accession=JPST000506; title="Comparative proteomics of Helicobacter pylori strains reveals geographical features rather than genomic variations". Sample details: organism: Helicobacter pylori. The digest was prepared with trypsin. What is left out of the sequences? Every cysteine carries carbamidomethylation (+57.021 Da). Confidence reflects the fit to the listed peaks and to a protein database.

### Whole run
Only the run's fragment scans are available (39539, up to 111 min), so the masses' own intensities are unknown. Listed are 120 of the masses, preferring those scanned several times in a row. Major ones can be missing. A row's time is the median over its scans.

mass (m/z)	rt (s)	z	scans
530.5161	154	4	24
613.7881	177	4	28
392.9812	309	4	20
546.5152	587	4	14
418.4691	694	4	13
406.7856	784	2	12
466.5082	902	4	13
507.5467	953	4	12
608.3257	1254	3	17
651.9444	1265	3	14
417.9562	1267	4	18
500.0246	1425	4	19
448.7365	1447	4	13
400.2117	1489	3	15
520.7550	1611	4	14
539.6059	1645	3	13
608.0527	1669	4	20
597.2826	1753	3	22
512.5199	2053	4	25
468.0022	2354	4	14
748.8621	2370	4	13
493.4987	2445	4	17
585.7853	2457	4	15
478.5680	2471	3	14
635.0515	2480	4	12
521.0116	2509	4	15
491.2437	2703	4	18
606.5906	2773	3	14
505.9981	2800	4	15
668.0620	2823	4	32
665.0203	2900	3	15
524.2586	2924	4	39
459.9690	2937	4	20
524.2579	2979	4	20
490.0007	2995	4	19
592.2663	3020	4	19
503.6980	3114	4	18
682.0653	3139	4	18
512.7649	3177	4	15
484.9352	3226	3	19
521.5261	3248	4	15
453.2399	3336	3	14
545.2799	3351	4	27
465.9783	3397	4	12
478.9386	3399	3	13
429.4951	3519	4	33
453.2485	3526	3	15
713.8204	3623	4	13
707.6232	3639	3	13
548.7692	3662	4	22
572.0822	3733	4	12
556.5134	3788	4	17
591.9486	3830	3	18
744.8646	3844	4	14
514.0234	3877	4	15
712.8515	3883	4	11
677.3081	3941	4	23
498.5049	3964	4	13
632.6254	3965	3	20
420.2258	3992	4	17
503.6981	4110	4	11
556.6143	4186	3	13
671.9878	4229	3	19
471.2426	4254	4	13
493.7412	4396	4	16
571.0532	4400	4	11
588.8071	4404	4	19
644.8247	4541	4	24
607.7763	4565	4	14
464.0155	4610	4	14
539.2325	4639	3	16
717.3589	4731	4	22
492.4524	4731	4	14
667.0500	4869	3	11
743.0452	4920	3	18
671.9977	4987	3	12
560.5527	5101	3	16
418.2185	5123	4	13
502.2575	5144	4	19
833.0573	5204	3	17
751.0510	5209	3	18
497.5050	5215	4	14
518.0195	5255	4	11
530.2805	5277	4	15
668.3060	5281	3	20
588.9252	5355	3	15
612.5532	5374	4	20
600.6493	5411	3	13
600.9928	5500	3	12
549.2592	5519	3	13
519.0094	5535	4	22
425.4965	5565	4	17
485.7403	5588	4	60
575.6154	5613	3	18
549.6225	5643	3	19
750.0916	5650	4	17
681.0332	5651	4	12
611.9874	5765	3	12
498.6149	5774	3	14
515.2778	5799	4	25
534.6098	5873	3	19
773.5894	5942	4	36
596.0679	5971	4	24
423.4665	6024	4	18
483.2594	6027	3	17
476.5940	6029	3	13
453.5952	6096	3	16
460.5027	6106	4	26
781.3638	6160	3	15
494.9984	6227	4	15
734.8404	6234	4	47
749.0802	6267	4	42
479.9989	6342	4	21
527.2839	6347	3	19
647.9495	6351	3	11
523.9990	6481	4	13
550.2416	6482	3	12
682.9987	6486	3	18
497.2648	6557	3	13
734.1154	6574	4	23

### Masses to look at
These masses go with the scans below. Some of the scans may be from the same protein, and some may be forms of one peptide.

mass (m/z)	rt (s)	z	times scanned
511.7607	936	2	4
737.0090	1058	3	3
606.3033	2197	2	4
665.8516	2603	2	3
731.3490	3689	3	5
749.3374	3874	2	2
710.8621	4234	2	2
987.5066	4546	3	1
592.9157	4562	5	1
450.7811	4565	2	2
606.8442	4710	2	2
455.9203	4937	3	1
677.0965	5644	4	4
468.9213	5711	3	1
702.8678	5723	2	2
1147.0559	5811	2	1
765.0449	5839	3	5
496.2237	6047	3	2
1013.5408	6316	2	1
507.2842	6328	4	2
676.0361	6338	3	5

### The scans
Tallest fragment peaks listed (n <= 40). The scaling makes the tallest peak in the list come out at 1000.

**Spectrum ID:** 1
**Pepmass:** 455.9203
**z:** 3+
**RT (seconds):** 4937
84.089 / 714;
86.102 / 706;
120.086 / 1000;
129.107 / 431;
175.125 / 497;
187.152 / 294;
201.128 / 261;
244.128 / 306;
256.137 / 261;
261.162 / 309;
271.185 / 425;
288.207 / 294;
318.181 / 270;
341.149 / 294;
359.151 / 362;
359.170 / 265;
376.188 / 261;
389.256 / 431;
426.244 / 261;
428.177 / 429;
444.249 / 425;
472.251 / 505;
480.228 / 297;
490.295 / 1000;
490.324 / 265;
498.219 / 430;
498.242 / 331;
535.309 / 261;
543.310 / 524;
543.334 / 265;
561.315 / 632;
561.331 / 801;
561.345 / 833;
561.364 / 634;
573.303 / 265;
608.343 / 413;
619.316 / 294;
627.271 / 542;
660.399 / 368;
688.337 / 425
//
Assigned peaks: 490.295 -> y4 | 561.331 -> y5 | 472.251 -> b4 | 175.125 -> y1 | 389.256 -> y3 | 271.185 -> y2-NH3 | 444.249 -> a4 | 688.337 -> b6-H2O | 660.399 -> y6 | 359.151 -> b3 | 244.128 -> b2 | 480.228 -> b9-H2O++ | 288.207 -> y2 | 341.149 -> b3-H2O | 619.316 -> b5 | 543.334 -> y5-H2O | 376.188 -> internal-DIF
Possible identities:
* KDDIFSVATTLR: high

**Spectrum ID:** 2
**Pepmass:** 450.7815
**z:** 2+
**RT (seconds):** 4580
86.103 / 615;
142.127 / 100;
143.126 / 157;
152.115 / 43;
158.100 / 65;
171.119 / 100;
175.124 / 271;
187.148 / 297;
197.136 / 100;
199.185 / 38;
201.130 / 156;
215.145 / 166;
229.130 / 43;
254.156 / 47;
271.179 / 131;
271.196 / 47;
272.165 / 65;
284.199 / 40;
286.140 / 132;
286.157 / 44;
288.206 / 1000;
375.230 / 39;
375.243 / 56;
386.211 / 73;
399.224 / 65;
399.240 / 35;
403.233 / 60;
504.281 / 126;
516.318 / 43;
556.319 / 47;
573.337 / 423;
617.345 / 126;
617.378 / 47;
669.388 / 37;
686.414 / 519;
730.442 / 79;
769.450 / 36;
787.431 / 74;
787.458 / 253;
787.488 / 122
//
Assigned peaks: 288.206 -> y2 | 686.414 -> y6 | 573.337 -> y5 | 187.148 -> a2 | 175.124 -> y1 | 787.458 -> y7 | 215.145 -> b2 | 286.140 -> internal-GLD | 271.179 -> y2-NH3 | 197.136 -> b2-H2O | 386.211 -> y3-NH3 | 399.224 -> internal-LGLD | 272.165 -> internal-TLG | 403.233 -> y3 | 254.156 -> internal-TLG-H2O | 556.319 -> y5-NH3 | 516.318 -> y4 | 284.199 -> internal-LGL | 669.388 -> y6-NH3 | 769.450 -> y7-H2O
Possible identities:
* ITLGLDLR: high

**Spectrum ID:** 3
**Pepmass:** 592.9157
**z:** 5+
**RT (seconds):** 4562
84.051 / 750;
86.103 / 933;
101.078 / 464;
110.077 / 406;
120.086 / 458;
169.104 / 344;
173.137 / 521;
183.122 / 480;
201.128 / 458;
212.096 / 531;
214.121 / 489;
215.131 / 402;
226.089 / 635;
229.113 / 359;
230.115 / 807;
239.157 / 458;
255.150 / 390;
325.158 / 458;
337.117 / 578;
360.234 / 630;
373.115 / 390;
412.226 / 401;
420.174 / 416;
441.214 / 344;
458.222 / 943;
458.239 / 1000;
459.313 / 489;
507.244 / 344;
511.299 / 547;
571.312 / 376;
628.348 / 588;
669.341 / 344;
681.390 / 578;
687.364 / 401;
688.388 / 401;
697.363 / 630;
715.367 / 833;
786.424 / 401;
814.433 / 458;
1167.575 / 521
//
Assigned peaks: 458.239 -> b4 | 715.367 -> b7 | 360.234 -> y3 | 697.363 -> b7-H2O | 628.348 -> b6 | 1167.575 -> b11-NH3 | 239.157 -> b2-NH3 | 814.433 -> b8 | 687.364 -> a7 | 688.388 -> y6 | 571.312 -> b5 | 441.214 -> b4-NH3
Possible identities:
* VRSDLGSVQNQM[Oxidation]ISTVNNISITQVNVK: fairly high

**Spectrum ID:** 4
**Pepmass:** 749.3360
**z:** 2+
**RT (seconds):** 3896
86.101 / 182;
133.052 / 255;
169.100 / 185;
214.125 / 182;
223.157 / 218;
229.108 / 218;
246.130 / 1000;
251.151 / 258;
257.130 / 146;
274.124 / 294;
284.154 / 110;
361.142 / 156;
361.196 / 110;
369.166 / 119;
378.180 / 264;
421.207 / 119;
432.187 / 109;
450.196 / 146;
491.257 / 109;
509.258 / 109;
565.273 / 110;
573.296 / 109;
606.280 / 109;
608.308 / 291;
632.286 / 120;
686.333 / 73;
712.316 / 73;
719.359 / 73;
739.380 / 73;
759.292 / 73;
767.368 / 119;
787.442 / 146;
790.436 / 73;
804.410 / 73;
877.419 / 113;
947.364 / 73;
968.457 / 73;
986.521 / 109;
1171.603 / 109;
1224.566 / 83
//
Assigned peaks: 246.130 -> a2 | 274.124 -> b2 | 378.180 -> y3 | 361.142 -> b3 | 877.419 -> y8 | 491.257 -> y4 | 606.280 -> y5 | 1224.566 -> y11 | 719.359 -> y6 | 790.436 -> y7
Possible identities:
* CLSEMSAIDLCAK: high

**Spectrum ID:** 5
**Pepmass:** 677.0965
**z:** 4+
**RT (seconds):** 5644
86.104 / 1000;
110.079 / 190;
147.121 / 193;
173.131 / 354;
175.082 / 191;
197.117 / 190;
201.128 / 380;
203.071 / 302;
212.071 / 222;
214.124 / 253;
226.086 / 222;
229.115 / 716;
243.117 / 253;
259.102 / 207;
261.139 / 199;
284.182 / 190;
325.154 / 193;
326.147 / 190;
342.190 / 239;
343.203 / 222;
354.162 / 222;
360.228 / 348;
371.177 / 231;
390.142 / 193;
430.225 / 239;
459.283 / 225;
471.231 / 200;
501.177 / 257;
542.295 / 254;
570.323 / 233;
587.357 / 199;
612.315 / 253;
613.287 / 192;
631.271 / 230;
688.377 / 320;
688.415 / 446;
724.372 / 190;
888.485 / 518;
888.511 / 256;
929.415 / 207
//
Assigned peaks: 688.415 -> y6 | 360.228 -> y3 | 203.071 -> b2 | 888.511 -> y8 | 570.323 -> y5-NH3 | 371.177 -> internal-QNQ | 459.283 -> y4 | 343.203 -> y3-NH3 | 929.415 -> b9 | 587.357 -> y5
Possible identities:
* SDLGSVQNQM[Oxidation]ISTVNNISITQVNVK: fairly high

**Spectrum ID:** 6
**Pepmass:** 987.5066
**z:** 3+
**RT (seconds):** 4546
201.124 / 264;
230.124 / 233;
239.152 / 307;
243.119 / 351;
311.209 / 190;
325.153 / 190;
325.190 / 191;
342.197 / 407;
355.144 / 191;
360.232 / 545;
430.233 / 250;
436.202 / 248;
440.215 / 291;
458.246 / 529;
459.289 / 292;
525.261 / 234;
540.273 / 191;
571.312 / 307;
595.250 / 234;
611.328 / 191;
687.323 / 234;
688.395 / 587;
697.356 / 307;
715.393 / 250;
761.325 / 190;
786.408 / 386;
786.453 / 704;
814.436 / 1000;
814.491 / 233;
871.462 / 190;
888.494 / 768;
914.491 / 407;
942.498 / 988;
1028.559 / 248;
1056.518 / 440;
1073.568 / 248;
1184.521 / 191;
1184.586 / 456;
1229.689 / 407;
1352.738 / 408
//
The same neutral mass as scan 3, at another charge and at about the same time. Recurring here: scan 3's b4, b5, b8, y3 and y6.
Assigned peaks: 814.436 -> b8 | 942.498 -> b9 | 888.494 -> y8 | 786.453 -> a8 | 688.395 -> y6 | 360.232 -> y3 | 458.246 -> b4 | 1184.586 -> b11 | 1056.518 -> b10 | 914.491 -> a9 | 1229.689 -> y11 | 571.312 -> b5 | 697.356 -> b7-H2O | 239.152 -> b2-NH3 | 459.289 -> y4 | 440.215 -> b4-H2O | 201.124 -> internal-IS | 430.233 -> a4 | 715.393 -> b7 | 325.190 -> b3-H2O | 611.328 -> b6-NH3 | 871.462 -> y8-NH3
Possible identities:
* VRSDLGSVQNQM[Oxidation]ISTVNNISITQVNVK: fairly high

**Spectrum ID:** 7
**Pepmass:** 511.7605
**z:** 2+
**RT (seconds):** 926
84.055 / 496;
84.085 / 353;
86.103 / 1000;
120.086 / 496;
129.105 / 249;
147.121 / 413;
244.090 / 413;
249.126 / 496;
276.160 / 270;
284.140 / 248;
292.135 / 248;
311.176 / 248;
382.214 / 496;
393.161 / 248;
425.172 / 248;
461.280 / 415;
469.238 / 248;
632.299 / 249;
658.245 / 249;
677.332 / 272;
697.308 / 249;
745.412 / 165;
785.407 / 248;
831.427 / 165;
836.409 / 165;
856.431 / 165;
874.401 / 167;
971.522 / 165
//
Assigned peaks: no assignments
Possible identities: unknown

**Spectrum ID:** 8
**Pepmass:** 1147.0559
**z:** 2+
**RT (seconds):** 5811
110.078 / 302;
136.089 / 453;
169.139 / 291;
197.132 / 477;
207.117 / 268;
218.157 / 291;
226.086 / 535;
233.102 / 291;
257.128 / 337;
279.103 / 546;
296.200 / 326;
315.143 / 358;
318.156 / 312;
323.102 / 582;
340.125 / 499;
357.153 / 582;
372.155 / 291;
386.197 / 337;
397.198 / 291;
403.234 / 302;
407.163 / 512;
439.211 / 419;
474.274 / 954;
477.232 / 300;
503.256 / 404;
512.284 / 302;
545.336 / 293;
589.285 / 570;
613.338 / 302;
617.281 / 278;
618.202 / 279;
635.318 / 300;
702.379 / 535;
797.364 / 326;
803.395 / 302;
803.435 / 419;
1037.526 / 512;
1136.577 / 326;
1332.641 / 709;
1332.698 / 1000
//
Assigned peaks: 1332.698 -> y13 | 474.274 -> y5 | 357.153 -> internal-QNN | 589.285 -> y6 | 702.379 -> y7 | 407.163 -> internal-YDQ | 1037.526 -> y10 | 803.435 -> y8 | 257.128 -> internal-AQG | 386.197 -> y4-NH3 | 296.200 -> internal-PVV | 1136.577 -> y11 | 403.234 -> y4 | 477.232 -> b4 | 218.157 -> y2 | 372.155 -> internal-DAQG
Possible identities:
* VVYDQNNQPVVSFTLDAQGAK: high

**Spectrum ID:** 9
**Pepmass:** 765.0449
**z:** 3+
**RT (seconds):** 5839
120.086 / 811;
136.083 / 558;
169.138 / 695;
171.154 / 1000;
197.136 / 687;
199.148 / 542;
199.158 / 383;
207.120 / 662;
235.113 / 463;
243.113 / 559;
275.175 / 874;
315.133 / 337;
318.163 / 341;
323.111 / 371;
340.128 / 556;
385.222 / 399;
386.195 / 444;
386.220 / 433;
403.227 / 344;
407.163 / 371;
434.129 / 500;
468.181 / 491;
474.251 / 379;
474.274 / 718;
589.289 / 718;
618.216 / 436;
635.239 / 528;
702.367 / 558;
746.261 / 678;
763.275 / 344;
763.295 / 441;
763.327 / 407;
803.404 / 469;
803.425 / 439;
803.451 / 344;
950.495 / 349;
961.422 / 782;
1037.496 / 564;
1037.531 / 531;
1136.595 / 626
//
The same neutral mass as scan 8, in a different charge state and at about the same time. The peaks in common include that scan's y4, y5, y6, y7, y8, y10 and y11.
Assigned peaks: 171.154 -> a2 | 275.175 -> y3 | 961.422 -> b8 | 474.274 -> y5 | 589.289 -> y6 | 1136.595 -> y11 | 702.367 -> y7 | 199.148 -> b2 | 1037.531 -> y10 | 386.195 -> y4-NH3 | 803.425 -> y8 | 385.222 -> y4-H2O | 407.163 -> internal-YDQ | 950.495 -> y9 | 403.227 -> y4 | 315.133 -> internal-DAQ
Possible identities:
* VVYDQNNQPVVSFTLDAQGAK: high

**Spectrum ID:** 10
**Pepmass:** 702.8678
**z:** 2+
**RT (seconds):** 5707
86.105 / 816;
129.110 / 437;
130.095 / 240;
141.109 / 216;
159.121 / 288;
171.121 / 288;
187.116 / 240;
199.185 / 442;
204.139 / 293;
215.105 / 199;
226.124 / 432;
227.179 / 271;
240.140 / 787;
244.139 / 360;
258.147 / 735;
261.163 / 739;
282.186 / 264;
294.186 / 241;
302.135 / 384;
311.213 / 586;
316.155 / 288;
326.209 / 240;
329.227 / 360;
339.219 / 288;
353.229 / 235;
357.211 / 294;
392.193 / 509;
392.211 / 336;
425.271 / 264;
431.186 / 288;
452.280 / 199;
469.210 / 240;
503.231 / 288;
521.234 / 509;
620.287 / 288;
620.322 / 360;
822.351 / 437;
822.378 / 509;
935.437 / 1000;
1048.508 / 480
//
Assigned peaks: 935.437 -> y9 | 240.140 -> b3-H2O | 261.163 -> y3 | 258.147 -> b3 | 392.193 -> y4 | 521.234 -> y5 | 822.378 -> y8 | 1048.508 -> y10 | 302.135 -> internal-SDV | 244.139 -> y3-NH3 | 620.322 -> y6 | 357.211 -> b4 | 204.139 -> y2 | 316.155 -> internal-LSD | 503.231 -> y5-H2O | 227.179 -> internal-LL | 452.280 -> b5-H2O | 215.105 -> internal-DV
Possible identities:
* LGSVLLSDVEMGGK: high

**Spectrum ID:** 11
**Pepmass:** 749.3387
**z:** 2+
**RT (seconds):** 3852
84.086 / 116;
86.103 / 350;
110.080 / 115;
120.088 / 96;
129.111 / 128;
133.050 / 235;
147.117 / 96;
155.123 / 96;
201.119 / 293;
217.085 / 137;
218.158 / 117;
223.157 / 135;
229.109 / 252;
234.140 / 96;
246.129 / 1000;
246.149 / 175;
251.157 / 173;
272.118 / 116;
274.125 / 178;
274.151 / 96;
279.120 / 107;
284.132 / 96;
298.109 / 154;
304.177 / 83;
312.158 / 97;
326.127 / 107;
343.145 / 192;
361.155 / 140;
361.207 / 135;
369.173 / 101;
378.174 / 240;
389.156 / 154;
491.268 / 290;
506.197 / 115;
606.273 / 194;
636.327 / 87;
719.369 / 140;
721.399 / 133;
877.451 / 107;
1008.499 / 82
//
Same precursor as scan 4. The peaks in common include scan 4's b2, y3, y4, y5 and y6.
Assigned peaks: 246.129 -> a2 | 201.119 -> y2-NH3 | 491.268 -> y4 | 378.174 -> y3 | 606.273 -> y5 | 343.145 -> b3-H2O | 274.125 -> b2 | 389.156 -> internal-DLC | 361.155 -> b3 | 719.369 -> y6 | 217.085 -> internal-SE | 218.158 -> y2 | 877.451 -> y8 | 147.117 -> y1 | 1008.499 -> y9
Possible identities:
* CLSEMSAIDLCAK: high

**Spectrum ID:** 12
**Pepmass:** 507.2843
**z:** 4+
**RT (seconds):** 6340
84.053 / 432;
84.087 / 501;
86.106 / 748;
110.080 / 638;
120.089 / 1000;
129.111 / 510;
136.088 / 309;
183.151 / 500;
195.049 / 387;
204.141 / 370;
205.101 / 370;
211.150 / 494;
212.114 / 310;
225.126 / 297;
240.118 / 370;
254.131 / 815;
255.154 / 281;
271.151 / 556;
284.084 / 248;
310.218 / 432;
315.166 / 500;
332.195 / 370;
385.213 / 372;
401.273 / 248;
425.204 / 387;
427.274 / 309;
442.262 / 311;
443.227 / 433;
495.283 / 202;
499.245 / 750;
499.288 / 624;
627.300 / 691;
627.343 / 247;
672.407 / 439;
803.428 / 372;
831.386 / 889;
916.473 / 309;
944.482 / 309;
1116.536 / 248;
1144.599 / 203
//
Assigned peaks: 831.386 -> b7 | 254.131 -> b2-NH3 | 499.245 -> b4 | 627.300 -> b5 | 271.151 -> b2 | 129.111 -> Imm-R | 315.166 -> y3-NH3 | 672.407 -> y6 | 443.227 -> y4-NH3 | 310.218 -> internal-PIV | 385.213 -> internal-RLD | 204.141 -> y2 | 332.195 -> y3 | 944.482 -> b8 | 1144.599 -> b10
Possible identities:
* NRLDQFGLAEPIVIQQGK: high

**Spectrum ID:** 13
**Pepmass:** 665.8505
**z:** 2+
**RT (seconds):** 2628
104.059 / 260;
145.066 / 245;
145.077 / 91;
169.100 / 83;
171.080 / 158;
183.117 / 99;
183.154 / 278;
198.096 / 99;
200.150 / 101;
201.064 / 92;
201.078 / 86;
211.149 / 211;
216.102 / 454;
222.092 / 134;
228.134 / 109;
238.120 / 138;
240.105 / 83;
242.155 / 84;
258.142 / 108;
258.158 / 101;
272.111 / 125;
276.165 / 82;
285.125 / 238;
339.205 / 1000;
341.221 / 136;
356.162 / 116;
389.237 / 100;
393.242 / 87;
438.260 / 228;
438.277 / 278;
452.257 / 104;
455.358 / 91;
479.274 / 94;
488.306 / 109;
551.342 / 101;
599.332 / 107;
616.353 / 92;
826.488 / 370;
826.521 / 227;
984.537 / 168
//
Assigned peaks: 339.205 -> internal-PIQ | 216.102 -> b3 | 826.488 -> y7 | 145.066 -> b2 | 984.537 -> y9 | 341.221 -> internal-IQV | 488.306 -> y4 | 258.142 -> y2-H2O | 599.332 -> y5-NH3 | 389.237 -> y3 | 616.353 -> y5 | 276.165 -> y2
Possible identities:
* SGAMSAPIQVLEK: high

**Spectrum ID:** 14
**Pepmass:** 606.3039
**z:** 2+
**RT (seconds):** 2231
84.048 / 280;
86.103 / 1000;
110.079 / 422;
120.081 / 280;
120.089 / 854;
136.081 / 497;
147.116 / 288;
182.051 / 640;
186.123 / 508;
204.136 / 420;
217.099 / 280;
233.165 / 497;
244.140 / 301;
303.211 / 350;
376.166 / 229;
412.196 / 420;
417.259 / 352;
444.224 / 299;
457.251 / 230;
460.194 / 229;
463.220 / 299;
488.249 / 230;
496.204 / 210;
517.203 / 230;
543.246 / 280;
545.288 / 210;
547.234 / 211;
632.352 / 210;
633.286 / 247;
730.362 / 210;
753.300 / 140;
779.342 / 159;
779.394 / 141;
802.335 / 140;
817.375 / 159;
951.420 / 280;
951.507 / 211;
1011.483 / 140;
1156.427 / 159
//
Assigned peaks: 186.123 -> y2-H2O | 233.165 -> a2 | 204.136 -> y2 | 417.259 -> y4 | 303.211 -> y3 | 147.116 -> y1 | 120.081 -> Imm-F | 951.420 -> y10 | 545.288 -> y6 | 632.352 -> y7 | 779.394 -> y8
Possible identities:
* IFGDFSGANVGK: high

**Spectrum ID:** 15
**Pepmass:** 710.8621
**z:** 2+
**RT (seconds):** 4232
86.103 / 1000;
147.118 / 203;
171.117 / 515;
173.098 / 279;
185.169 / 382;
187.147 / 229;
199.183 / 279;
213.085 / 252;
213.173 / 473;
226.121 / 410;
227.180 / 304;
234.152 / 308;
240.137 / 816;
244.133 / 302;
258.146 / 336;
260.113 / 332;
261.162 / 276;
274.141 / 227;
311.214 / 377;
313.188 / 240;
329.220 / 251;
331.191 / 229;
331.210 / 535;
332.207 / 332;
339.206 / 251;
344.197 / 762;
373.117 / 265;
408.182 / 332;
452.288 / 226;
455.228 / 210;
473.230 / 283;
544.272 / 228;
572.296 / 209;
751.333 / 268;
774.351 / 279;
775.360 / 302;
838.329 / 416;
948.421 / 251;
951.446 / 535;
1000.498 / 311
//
Against scan 10, the neutral mass is about 15.99 Da heavier. Recurring here: scan 10's b3 and y3. Moved by the same mass: scan 10's y4 to 408.182, y9 to 951.446.
Assigned peaks: 240.137 -> b3-H2O | 344.197 -> y4-CH4SO | 951.446 -> y9 | 171.117 -> b2 | 838.329 -> y8 | 258.146 -> b3 | 408.182 -> y4 | 244.133 -> y3-NH3 | 473.230 -> y5-CH4SO | 261.162 -> y3 | 751.333 -> y7 | 339.206 -> b4-H2O | 452.288 -> b5-H2O | 147.118 -> y1
Possible identities:
* LGSVLLSDVEM[Oxidation]GGK: high

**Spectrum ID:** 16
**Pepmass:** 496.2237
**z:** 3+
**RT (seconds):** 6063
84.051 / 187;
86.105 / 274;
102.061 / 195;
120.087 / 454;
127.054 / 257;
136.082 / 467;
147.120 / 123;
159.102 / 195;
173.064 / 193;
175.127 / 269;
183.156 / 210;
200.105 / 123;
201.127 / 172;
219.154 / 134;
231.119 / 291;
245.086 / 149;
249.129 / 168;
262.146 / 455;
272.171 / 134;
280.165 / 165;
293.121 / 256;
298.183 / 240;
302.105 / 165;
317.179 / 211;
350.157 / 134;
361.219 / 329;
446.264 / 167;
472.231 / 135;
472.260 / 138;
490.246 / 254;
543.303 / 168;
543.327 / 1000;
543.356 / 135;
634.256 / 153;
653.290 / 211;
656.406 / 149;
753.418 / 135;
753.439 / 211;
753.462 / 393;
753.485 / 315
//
Assigned peaks: 136.082 -> Imm-Y | 262.146 -> y2 | 361.219 -> y3 | 490.246 -> y4 | 173.064 -> b2 | 302.105 -> b3 | 472.231 -> y4-H2O | 147.120 -> y1
Possible identities:
* GDEFAQWYEVDK: fairly high

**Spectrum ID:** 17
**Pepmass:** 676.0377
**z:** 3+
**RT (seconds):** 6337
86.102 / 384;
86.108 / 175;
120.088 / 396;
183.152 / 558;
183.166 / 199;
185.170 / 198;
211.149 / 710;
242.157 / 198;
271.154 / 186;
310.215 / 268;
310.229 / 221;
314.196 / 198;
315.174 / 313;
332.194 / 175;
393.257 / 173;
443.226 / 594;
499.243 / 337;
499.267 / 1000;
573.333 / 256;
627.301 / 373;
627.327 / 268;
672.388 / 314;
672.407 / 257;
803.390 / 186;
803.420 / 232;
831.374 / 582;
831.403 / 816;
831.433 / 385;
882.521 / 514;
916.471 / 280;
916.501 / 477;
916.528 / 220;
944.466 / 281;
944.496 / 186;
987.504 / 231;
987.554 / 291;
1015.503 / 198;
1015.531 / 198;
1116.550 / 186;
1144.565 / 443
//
The same neutral mass as scan 12, in a different charge state and at about the same time. Shared peaks include that scan's b2, b7, b8, y3 and y6.
Assigned peaks: 499.267 -> b4 | 831.403 -> b7 | 443.226 -> y4-NH3 | 882.521 -> y8 | 916.501 -> a8 | 1144.565 -> b10 | 315.174 -> y3-NH3 | 310.215 -> internal-PIV | 627.327 -> b5 | 672.407 -> y6 | 573.333 -> y5 | 803.420 -> a7 | 1015.531 -> b9 | 271.154 -> b2 | 944.496 -> b8 | 332.194 -> y3 | 393.257 -> y7++
Possible identities:
* NRLDQFGLAEPIVIQQGK: high

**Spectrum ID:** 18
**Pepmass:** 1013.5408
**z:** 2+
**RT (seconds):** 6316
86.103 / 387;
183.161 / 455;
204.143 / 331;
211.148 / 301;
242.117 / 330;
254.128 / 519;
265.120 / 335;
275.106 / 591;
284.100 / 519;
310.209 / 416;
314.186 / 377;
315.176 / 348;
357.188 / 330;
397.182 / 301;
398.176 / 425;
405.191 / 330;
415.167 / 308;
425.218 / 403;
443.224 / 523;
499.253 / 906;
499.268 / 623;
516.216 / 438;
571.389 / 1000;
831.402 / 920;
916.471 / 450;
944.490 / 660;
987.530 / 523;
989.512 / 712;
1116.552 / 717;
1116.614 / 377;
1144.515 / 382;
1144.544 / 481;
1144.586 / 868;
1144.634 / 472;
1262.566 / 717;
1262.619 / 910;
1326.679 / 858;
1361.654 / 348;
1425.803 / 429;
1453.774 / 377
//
The same neutral mass as scan 17, at another charge and at about the same time. The peaks in common include scan 17's b4, b7, b8 and b10.
Assigned peaks: 831.402 -> b7 | 1144.586 -> b10 | 944.490 -> b8 | 499.268 -> b4 | 443.224 -> y4-NH3 | 254.128 -> b2-NH3 | 310.209 -> internal-PIV | 314.186 -> y3-H2O | 1453.774 -> b13 | 315.176 -> y3-NH3
Possible identities:
* NRLDQFGLAEPIVIQQGK: fairly high

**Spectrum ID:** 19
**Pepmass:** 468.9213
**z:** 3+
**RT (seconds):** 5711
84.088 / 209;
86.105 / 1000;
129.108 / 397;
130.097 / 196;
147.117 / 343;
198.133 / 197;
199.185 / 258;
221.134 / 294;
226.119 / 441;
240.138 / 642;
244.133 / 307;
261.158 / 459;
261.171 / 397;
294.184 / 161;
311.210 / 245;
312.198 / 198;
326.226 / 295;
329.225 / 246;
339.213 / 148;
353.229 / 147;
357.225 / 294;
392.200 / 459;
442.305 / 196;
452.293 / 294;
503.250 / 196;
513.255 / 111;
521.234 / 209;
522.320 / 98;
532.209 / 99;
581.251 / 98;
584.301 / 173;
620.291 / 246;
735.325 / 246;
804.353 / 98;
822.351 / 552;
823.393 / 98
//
Same neutral mass as scan 10, at another charge and at about the same time. Shared peaks include scan 10's y3, y4 and y5.
Assigned peaks: 240.138 -> b3-H2O | 822.351 -> y8 | 261.158 -> y3 | 392.200 -> y4 | 147.117 -> y1 | 244.133 -> y3-NH3 | 357.225 -> b4 | 452.293 -> b5-H2O | 620.291 -> y6 | 735.325 -> y7 | 521.234 -> y5 | 339.213 -> b4-H2O | 804.353 -> y8-H2O
Possible identities:
* LGSVLLSDVEMGGK: high

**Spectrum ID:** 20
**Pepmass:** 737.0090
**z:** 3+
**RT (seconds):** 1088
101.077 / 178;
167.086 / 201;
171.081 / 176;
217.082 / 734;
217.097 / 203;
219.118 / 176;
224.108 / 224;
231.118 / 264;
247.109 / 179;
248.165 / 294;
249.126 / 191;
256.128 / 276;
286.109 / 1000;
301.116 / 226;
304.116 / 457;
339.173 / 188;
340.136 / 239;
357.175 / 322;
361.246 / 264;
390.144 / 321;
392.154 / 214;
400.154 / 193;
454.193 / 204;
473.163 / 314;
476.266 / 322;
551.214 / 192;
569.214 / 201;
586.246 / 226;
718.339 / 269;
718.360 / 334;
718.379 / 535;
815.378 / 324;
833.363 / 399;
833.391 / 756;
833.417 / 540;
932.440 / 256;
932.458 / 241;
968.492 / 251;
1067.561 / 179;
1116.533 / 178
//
Assigned peaks: 286.109 -> b3-H2O | 833.391 -> y8 | 217.082 -> b2 | 718.379 -> y7 | 304.116 -> b3 | 815.378 -> y8-H2O | 357.175 -> internal-QDL | 476.266 -> y4 | 248.165 -> y2 | 256.128 -> internal-PSA | 361.246 -> y3 | 932.458 -> y9 | 301.116 -> internal-GQD | 586.246 -> b6-H2O | 247.109 -> internal-M[Oxidation]V | 219.118 -> internal-M[Oxidation]V-CO
Possible identities:
* TDSVSNGPSALTM[Oxidation]VN[Deamidated]GGQDLTK: fairly high

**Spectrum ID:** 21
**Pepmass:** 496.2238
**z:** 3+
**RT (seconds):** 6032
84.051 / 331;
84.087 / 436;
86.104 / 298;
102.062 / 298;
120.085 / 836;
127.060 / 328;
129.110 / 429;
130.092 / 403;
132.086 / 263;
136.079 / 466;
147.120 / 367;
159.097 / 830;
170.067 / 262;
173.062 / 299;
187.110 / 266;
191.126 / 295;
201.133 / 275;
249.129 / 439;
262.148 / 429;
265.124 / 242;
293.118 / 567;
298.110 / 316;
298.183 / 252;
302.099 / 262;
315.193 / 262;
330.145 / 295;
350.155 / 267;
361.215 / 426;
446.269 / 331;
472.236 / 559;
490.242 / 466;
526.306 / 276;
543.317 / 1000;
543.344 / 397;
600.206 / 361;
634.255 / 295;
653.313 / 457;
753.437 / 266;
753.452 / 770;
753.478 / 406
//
The same precursor as scan 16. The peaks in common include that scan's b2, b3, y1, y2, y3 and y4.
Assigned peaks: 120.085 -> Imm-F | 472.236 -> y4-H2O | 136.079 -> Imm-Y | 490.242 -> y4 | 653.313 -> y5 | 262.148 -> y2 | 361.215 -> y3 | 130.092 -> y1-NH3 | 147.120 -> y1 | 173.062 -> b2 | 302.099 -> b3
Possible identities:
* GDEFAQWYEVDK: high

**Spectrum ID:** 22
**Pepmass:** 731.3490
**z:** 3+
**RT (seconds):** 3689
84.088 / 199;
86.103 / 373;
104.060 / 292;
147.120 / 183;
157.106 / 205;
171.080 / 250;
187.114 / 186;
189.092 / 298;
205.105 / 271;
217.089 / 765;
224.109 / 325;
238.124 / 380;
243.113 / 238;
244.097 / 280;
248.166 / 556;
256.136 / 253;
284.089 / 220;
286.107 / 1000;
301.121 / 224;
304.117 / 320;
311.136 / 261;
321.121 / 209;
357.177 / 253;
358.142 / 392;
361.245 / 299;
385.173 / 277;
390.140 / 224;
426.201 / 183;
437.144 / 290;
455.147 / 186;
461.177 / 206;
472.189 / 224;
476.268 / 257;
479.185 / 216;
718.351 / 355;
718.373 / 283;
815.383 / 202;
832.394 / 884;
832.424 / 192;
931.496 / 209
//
Relative to scan 20, this peptide measures about 16.98 Da lighter. Shared peaks include scan 20's b2, b3, y2, y3, y4 and y7.
Assigned peaks: 286.107 -> b3-H2O | 217.089 -> b2 | 248.166 -> y2 | 358.142 -> internal-GGQD | 238.124 -> internal-PSA-H2O | 304.117 -> b3 | 361.245 -> y3 | 189.092 -> a2 | 718.373 -> y7 | 385.173 -> b4-H2O | 476.268 -> y4 | 256.136 -> internal-PSA | 357.177 -> internal-QDL | 243.113 -> internal-GGQ | 301.121 -> internal-GQD | 472.189 -> b5-H2O | 931.496 -> y9 | 815.383 -> y8-NH3 | 832.424 -> y8 | 147.120 -> y1
Possible identities:
* TDSVSNGPSALTMVNGGQDLTK: fairly high

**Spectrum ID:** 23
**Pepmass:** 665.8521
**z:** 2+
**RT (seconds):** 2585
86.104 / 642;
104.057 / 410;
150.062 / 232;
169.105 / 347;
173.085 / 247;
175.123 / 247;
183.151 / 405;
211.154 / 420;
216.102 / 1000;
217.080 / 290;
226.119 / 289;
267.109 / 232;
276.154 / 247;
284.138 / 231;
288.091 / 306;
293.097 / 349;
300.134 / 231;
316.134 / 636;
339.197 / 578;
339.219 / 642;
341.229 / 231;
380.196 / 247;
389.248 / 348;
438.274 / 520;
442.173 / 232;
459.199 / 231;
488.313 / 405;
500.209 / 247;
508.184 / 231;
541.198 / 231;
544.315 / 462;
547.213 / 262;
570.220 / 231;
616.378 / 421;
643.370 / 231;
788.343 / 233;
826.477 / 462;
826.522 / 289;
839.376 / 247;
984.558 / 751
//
Assigned peaks: 216.102 -> b3 | 438.274 -> internal-PIQV | 616.378 -> y5 | 104.057 -> Imm-M | 488.313 -> y4 | 389.248 -> y3 | 826.522 -> y7 | 276.154 -> y2 | 341.229 -> internal-IQV
Possible identities:
* SGAMSAPIQVLEK: high

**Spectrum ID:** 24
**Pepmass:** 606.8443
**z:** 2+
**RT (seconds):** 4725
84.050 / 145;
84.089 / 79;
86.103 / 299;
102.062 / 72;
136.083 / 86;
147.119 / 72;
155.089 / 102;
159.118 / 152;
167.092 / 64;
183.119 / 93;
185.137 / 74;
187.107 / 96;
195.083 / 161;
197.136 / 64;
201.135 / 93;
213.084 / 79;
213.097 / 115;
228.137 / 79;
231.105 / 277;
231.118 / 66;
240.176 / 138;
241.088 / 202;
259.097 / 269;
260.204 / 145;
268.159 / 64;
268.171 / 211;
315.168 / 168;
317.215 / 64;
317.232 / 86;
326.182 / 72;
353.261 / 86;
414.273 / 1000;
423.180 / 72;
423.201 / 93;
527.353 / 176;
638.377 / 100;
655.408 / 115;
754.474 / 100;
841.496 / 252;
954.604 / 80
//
Assigned peaks: 414.273 -> y4 | 231.105 -> a2 | 259.097 -> b2 | 841.496 -> y8 | 241.088 -> b2-H2O | 527.353 -> y5 | 315.168 -> internal-SVQ | 260.204 -> y2 | 655.408 -> y6 | 638.377 -> y6-NH3 | 754.474 -> y7 | 187.107 -> internal-SV | 954.604 -> y9 | 228.137 -> internal-VQ | 317.215 -> y3
Possible identities:
* EEISVQLPGIK: high

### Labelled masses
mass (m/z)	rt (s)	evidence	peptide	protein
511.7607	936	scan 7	not assigned	-
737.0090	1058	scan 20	TDSVSNGPSALTM[Oxidation]VN[Deamidated]GGQDLTK	flaA
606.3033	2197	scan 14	IFGDFSGANVGK	secD
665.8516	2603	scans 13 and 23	SGAMSAPIQVLEK	secD
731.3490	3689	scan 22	TDSVSNGPSALTMVNGGQDLTK	flaA
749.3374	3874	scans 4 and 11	CLSEMSAIDLCAK	NADH-quinone oxidoreductase (A0A438YY51)
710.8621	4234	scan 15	LGSVLLSDVEM[Oxidation]GGK	secD
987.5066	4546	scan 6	VRSDLGSVQNQM[Oxidation]ISTVNNISITQVNVK	flaA
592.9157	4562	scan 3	VRSDLGSVQNQM[Oxidation]ISTVNNISITQVNVK	flaA
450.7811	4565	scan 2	ITLGLDLR	secD
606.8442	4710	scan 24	EEISVQLPGIK	secD
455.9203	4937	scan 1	KDDIFSVATTLR	NADH-quinone oxidoreductase (A0A438YY51)
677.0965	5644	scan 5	SDLGSVQNQM[Oxidation]ISTVNNISITQVNVK	flaA
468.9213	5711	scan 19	LGSVLLSDVEMGGK	secD
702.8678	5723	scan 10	LGSVLLSDVEMGGK	secD
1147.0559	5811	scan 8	VVYDQNNQPVVSFTLDAQGAK	secD
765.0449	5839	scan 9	VVYDQNNQPVVSFTLDAQGAK	secD
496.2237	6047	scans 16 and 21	GDEFAQWYEVDK	NADH-quinone oxidoreductase (A0A438YY51)
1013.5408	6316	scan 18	NRLDQFGLAEPIVIQQGK	a variant or close relative of secD
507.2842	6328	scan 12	NRLDQFGLAEPIVIQQGK	a variant or close relative of secD
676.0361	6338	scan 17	NRLDQFGLAEPIVIQQGK	a variant or close relative of secD

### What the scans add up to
- Scans 1, 4, 11, 16 and 21: 3 peptides of NADH-quinone oxidoreductase (DD776_06975, A0A438YY51). These scans cover residues 67-78, 84-96 and 184-195 of its 266 residues.
- Scans 2, 8, 9, 10, 12, 13, 14, 15, 17, 18, 19, 23 and 24: 7 peptides of Protein translocase subunit SecD (secD, O26074) or of its close relatives.
- Scans 3, 5, 6, 20 and 22: 3 peptides of Flagellin A (flaA, P0A0S1). These scans cover residues 311-332 and 437-463 of its 510 residues.